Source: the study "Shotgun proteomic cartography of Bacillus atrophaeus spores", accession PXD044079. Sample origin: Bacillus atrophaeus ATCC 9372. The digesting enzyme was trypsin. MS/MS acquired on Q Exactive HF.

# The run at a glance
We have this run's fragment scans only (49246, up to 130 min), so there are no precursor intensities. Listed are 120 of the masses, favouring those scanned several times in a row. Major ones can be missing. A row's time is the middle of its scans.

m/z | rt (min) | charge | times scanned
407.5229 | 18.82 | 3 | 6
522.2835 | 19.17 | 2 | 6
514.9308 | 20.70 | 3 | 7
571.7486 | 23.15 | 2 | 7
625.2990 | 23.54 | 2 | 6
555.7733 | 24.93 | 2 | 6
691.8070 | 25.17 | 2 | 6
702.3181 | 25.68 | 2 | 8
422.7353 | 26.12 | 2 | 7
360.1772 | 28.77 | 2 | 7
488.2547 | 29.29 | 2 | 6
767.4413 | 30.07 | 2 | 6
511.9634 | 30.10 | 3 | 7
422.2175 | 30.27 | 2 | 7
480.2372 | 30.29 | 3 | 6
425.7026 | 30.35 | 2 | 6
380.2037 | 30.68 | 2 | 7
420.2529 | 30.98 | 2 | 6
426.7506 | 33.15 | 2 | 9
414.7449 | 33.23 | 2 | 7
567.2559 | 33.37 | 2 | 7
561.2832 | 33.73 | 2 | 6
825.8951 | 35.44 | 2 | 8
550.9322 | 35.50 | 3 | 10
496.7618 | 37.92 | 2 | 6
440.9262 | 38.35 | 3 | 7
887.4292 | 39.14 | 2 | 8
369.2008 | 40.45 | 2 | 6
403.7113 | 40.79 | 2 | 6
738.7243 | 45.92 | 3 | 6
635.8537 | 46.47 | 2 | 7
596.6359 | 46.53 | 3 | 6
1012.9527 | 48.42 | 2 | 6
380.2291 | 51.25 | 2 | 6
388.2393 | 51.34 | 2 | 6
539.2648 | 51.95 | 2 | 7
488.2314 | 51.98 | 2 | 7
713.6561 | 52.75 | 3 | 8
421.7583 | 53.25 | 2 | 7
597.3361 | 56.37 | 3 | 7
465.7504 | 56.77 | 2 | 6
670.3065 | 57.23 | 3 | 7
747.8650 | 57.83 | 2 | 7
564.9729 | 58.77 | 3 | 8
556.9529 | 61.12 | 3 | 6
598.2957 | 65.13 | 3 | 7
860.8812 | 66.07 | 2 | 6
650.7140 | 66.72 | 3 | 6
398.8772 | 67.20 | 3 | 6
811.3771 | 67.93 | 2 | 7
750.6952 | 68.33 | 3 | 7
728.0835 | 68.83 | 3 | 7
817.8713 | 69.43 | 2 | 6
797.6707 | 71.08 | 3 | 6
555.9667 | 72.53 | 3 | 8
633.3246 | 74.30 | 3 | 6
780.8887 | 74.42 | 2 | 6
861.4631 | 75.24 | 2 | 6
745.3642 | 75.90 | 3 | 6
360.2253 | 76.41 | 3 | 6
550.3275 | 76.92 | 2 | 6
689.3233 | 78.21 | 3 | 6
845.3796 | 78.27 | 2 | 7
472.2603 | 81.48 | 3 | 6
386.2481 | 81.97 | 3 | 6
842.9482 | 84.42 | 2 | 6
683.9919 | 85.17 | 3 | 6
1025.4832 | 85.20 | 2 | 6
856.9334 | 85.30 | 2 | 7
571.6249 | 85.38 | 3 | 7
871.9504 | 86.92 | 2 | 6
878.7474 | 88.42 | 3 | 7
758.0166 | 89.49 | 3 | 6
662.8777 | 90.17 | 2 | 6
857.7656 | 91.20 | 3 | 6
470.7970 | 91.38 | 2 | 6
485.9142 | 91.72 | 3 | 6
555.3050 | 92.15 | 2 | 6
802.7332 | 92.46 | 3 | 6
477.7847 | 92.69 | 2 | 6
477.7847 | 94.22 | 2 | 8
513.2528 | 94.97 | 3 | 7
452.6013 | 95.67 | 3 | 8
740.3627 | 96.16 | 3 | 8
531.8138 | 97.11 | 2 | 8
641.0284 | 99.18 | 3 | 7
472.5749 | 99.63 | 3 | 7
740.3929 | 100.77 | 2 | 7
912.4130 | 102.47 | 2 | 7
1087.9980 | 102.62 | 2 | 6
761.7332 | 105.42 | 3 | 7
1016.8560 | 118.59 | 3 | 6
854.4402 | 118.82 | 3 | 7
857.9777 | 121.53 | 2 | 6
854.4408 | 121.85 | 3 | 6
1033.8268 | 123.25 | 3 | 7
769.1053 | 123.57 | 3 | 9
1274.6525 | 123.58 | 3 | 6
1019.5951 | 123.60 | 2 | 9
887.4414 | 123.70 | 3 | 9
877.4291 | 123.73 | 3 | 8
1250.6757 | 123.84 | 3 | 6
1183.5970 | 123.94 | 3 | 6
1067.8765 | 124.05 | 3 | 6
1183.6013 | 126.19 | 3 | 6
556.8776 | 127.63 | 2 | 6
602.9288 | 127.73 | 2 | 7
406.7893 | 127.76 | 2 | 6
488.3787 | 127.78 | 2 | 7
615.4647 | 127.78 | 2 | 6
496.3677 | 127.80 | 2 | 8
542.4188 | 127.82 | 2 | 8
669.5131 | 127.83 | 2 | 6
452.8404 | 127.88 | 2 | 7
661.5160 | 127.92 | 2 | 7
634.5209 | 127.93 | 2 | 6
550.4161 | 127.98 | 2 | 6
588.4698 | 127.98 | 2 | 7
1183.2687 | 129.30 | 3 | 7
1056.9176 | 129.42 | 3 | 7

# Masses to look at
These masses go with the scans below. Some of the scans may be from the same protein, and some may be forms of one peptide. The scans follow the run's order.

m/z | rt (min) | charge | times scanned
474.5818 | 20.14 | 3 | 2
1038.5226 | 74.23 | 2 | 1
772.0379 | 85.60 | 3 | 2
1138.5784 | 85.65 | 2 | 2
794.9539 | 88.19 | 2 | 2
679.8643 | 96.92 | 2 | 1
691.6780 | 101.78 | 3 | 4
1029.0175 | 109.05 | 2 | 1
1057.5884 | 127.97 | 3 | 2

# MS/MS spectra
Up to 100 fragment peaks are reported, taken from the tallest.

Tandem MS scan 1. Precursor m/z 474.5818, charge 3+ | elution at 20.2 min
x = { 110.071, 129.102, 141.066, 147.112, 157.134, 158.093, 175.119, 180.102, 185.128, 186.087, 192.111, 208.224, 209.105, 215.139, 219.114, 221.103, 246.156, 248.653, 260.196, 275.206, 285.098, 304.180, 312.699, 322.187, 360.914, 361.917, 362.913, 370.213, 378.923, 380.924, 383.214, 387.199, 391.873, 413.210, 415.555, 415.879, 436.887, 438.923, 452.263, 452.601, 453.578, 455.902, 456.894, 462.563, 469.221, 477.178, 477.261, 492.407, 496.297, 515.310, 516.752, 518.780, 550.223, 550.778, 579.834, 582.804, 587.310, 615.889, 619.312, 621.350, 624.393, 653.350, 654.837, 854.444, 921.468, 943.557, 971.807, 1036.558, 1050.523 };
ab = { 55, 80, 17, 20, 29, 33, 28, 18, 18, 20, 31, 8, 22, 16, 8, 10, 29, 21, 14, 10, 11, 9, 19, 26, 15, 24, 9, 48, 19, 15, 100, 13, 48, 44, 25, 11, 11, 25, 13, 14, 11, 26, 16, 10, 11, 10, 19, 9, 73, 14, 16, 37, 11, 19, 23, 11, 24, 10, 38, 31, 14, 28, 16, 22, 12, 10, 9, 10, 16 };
Annotated peaks:
175.119 y1
246.156 y2
383.214 y3
192.111 y3 2+
496.297 y4
248.653 y4 2+
624.393 y5
312.699 y5 2+
370.213 y6 2+
854.444 y7
477.261 y8 2+
550.778 y9 2+
619.312 y10 2+
413.210 y10 3+
436.887 y11 3+
185.128 b2
322.187 b3
469.221 b4
158.093 y1-NH3
1036.558 y9-CH4SO
518.780 y9-CH4SO 2+
587.310 y10-CH4SO 2+
304.180 b3-H2O
157.134 a2
209.105 internal-AH
110.071 Imm-H
Likeliest peptide: LAHM[Oxidation]VDDKLHAR, secure, 99%

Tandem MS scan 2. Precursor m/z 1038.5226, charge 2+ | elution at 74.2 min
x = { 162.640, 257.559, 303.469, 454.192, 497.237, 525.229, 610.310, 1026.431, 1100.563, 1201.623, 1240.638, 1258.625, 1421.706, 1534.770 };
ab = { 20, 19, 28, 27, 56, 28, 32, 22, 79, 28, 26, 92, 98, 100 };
Annotated peaks:
1100.563 y10
1201.623 y11
1258.625 y12
1421.706 y13
1534.770 y14
1240.638 y12-H2O
525.229 b6-NH3
Likeliest peptide: AAENGVLYGTPTAHEVTFAK, probable, 90%

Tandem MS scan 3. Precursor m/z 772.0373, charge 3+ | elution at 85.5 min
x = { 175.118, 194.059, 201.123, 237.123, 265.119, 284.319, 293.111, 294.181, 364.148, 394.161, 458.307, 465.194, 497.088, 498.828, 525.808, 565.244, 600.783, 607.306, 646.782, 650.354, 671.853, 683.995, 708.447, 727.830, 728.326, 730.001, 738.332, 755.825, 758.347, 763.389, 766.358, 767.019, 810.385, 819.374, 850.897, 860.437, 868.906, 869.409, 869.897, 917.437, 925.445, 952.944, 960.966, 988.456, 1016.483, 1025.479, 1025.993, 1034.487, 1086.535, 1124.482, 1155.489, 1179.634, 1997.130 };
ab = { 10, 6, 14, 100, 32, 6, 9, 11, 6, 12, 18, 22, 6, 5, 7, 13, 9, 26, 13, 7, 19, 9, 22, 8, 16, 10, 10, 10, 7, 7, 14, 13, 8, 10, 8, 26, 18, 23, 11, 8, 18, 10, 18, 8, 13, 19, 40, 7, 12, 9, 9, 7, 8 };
Annotated peaks:
294.181 y2
607.306 y5
763.389 y7
860.437 y8
1086.535 y10
819.374 y15 2+
868.906 y16 2+
925.445 y17 2+
960.966 y18 2+
1025.479 y19 2+
683.995 y19 3+
265.119 b2
394.161 b3
465.194 b4
565.244 b10 2+
727.830 b13 2+
810.385 y15-H2O 2+
1016.483 y19-H2O 2+
237.123 a2
766.358 p-NH3 3+
293.111 internal-YE
364.148 internal-YEA
869.409 y16 2+ 13C
Likeliest peptide: TYEAIVKGDNVPEPGVPESFK plus a potassium ion in place of a proton (+37.956 Da), site not determined, probable, 90%

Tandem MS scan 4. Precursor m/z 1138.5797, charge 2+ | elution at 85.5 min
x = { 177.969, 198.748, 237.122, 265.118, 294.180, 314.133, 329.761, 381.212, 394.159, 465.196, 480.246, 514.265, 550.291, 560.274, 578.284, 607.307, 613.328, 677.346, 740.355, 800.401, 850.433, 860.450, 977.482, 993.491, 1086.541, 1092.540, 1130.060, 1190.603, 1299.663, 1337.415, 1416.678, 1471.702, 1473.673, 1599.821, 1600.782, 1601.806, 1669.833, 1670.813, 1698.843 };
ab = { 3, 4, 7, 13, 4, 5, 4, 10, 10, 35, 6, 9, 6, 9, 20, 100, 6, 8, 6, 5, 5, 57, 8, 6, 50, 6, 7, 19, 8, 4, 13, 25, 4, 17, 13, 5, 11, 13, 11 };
Against scan 3, this peptide measures about 37.95 Da lighter. The peaks in common include that scan's b2, b3, b4, y2, y5, y8 and y10. Shifted by that mass, divided by the ion's charge: that scan's y15 2+ to 800.401.
Annotated peaks:
294.180 y2
381.212 y3
607.307 y5
860.450 y8
1086.541 y10
1299.663 y12
1471.702 y14
800.401 y15 2+
265.118 b2
394.159 b3
465.196 b4
578.284 b5
677.346 b6
977.482 b9
1190.603 b11
1669.833 b16
560.274 b5-H2O
237.122 a2
1130.060 p-NH3 2+
314.133 internal-PES
480.246 internal-PEPGV
Likeliest peptide: TYEAIVKGDNVPEPGVPESFK, secure, 99%

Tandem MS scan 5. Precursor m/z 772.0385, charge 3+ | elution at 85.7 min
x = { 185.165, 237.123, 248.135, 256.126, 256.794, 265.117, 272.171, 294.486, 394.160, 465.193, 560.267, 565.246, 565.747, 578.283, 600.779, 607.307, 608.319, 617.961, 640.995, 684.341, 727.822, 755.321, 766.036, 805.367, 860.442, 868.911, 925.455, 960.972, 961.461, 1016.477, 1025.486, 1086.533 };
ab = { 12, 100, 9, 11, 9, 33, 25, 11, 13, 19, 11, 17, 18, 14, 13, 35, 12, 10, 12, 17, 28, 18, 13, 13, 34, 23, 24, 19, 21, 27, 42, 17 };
Annotated peaks:
607.307 y5
860.442 y8
1086.533 y10
755.321 y14 2+
868.911 y16 2+
925.455 y17 2+
960.972 y18 2+
1025.486 y19 2+
265.117 b2
394.160 b3
465.193 b4
578.283 b5
565.246 b10 2+
727.822 b13 2+
1016.477 y19-H2O 2+
560.267 b5-H2O
237.123 a2
766.036 p-H2O 3+
565.747 b10 2+ 13C
Likeliest peptide: TYEAIVKGDNVPEPGVPESFK plus a potassium ion in place of a proton (+37.956 Da), site not determined, uncertain, 40%

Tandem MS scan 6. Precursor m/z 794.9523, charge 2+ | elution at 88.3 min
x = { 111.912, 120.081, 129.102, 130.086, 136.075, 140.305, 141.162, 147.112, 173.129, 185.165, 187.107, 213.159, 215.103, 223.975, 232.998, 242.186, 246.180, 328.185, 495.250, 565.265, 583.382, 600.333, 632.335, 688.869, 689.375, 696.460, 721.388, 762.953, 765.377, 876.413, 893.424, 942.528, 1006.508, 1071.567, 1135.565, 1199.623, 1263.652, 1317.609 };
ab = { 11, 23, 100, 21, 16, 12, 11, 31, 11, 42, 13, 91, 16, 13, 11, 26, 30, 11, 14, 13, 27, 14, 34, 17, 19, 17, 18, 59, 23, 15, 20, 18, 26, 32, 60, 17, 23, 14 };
Annotated peaks:
147.112 y1
246.180 y2
565.265 y5
765.377 y7
893.424 y8
1006.508 y9
1135.565 y10
1263.652 y11
632.335 y11 2+
688.869 y12 2+
213.159 b2
583.382 b5
696.460 b6
129.102 y1-H2O
130.086 y1-NH3
876.413 y8-NH3
495.250 y9-NH3 2+
1071.567 y10-CH4SO
600.333 y11-CH4SO 2+
185.165 a2
762.953 p-CH4SO 2+
187.107 internal-DV-CO
215.103 internal-DV
242.186 internal-IK
689.375 y12 2+ 13C
Likeliest peptide: VLIKELQSLGM[Oxidation]DVK, secure, 99%

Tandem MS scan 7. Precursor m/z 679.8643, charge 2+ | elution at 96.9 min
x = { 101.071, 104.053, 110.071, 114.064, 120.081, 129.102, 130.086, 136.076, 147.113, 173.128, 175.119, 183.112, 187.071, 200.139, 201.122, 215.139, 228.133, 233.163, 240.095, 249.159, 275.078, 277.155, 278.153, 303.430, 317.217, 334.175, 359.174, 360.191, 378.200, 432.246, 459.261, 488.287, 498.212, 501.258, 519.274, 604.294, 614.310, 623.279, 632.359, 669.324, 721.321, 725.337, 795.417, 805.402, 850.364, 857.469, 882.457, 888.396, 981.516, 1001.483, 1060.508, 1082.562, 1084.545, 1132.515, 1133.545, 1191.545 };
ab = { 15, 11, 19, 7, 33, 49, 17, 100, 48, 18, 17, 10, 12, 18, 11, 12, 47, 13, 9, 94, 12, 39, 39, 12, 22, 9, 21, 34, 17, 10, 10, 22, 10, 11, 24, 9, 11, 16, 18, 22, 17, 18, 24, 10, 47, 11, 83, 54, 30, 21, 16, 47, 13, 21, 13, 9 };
Annotated peaks:
147.113 y1
317.217 y3
432.246 y4
519.274 y5
632.359 y6
795.417 y7
882.457 y8
981.516 y9
1082.562 y10
277.155 b2
378.200 b3
129.102 y1-H2O
130.086 y1-NH3
501.258 y5-H2O
614.310 y11-H2O 2+
360.191 b3-H2O
459.261 b4-H2O
249.159 a2
173.128 internal-TV-CO
183.112 internal-TV-H2O
201.122 internal-TV
136.076 Imm-Y
Likeliest peptide: LYTVSYLSDGLK, secure, 99%
Further peaks fit a co-eluting peptide: INMIYNLYC[Carbamidomethyl]R, charge 2, m/z 680.33; its peaks: y1 175.119, b2 228.133, b3 359.174, y3 498.212, y5 725.337, y6 888.396, y7 1001.483

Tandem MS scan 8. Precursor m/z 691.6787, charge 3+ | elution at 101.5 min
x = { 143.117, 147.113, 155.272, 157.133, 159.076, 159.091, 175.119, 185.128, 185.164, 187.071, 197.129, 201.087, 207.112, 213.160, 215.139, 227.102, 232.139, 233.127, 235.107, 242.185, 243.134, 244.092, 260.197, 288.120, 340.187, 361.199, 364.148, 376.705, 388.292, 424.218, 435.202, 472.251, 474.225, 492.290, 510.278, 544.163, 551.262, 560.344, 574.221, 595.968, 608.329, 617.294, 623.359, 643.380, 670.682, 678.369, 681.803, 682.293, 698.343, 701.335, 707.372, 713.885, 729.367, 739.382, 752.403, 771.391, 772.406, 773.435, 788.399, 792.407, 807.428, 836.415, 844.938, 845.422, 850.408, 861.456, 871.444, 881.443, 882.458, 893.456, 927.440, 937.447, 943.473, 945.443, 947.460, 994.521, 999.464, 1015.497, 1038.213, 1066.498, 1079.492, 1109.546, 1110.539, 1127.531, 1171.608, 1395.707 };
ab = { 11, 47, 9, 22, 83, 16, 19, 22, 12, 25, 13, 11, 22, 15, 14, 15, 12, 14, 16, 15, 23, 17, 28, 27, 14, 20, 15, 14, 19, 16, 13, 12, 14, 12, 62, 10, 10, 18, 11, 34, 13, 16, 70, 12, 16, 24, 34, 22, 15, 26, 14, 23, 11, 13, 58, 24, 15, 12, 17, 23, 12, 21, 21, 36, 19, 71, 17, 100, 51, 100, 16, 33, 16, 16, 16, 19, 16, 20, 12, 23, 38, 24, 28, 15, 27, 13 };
Annotated peaks:
147.113 y1
260.197 y2
701.335 y5
871.444 y7
713.885 y12 2+
771.391 y13 2+
844.938 y14 2+
893.456 y15 2+
595.968 y15 3+
159.076 b2
288.120 b3
242.185 y2-H2O
836.415 y14-NH3 2+
861.456 y15-CH4SO 2+
999.464 b9-NH3
729.367 internal-PFDNRV
Likeliest peptide: TGEPFDNRVSVGIMYM[Oxidation]IK, uncertain, 50%; TGEPFDNRVSVGIM[Oxidation]YMIK, uncertain, 45%
The peaks do not settle the modification site.

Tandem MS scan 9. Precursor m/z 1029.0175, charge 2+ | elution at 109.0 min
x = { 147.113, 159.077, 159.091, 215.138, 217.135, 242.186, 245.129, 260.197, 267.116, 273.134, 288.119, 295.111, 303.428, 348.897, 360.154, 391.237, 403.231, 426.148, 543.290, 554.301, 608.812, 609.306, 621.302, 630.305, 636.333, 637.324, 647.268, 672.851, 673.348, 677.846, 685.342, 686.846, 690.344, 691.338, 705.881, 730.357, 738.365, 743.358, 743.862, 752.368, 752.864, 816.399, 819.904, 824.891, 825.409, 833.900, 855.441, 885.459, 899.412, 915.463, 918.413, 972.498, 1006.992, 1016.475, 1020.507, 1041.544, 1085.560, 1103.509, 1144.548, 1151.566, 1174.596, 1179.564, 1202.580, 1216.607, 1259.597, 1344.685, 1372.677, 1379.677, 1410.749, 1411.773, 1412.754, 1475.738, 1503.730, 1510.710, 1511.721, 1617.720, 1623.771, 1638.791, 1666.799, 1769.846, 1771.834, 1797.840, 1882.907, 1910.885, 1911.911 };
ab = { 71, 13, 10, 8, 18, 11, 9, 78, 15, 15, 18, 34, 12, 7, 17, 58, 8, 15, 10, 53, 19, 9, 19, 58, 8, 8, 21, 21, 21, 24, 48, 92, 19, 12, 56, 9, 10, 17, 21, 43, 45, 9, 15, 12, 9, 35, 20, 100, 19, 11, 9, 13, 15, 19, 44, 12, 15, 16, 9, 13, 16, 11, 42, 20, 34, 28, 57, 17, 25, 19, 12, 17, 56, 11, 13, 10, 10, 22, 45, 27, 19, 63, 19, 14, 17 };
Annotated peaks:
147.113 y1
260.197 y2
391.237 y3
554.301 y4
685.342 y5
855.441 y7
1041.544 y9
1410.749 y12
705.881 y12 2+
885.459 y15 2+
159.077 b2
288.119 b3
647.268 b6
1016.475 b9
1103.509 b10
1202.580 b11
1259.597 b12
630.305 b12 2+
1372.677 b13
686.846 b13 2+
1503.730 b14
752.368 b14 2+
1666.799 b15
833.900 b15 2+
1797.840 b16
899.412 b16 2+
242.186 y2-H2O
621.302 b12-H2O 2+
677.846 b13-H2O 2+
743.358 b14-H2O 2+
743.862 b14-NH3 2+
824.891 b15-H2O 2+
1344.685 a13
1475.738 a14
1638.791 a15
1769.846 a16
1020.507 p-NH3 2+
217.135 internal-PF-CO
245.129 internal-PF
267.116 internal-MY-CO
295.111 internal-MY
360.154 internal-PFD
426.148 internal-MYM
752.864 b14 2+ 13C
Likeliest peptide: TGEPFDNRVSVGIMYMIK, secure, 99%

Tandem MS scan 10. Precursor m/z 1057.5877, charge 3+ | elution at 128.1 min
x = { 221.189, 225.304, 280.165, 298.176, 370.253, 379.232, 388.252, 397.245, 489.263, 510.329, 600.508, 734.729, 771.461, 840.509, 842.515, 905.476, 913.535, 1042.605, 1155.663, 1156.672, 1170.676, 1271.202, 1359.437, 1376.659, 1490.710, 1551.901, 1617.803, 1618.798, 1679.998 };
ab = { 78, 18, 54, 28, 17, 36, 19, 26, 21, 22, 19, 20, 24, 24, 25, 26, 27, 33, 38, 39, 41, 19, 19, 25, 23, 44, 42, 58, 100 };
Annotated peaks: nothing assigned
Likeliest peptide: unidentified

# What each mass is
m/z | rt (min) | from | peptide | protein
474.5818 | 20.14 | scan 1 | LAHM[Oxidation]VDDKLHAR | rpoB
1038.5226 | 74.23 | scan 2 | AAENGVLYGTPTAHEVTFAK | hemL
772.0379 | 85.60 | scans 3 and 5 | TYEAIVKGDNVPEPGVPESFK + a potassium ion in place of a proton (+37.956 Da) (site open) | rpoB
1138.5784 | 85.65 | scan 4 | TYEAIVKGDNVPEPGVPESFK | rpoB
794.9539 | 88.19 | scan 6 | VLIKELQSLGM[Oxidation]DVK | rpoB
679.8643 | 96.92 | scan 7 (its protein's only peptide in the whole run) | LYTVSYLSDGLK | Hydrolase (A0ABM5M0J8) (rests on one peptide)
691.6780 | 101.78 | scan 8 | TGEPFDNRVSVGIMYM[Oxidation]IK (site uncertain) | rpoB
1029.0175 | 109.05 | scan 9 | TGEPFDNRVSVGIMYMIK | rpoB
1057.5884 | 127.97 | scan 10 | no label | -

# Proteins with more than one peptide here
- Scans 1, 3, 4, 6, 8 and 9: 4 peptides of DNA-directed RNA polymerase subunit beta (rpoB, A0ABM5M3Q1). These scans cover residues 1022-1051 and 1109-1143 of its 1194 residues. Scan 5 may belong here too.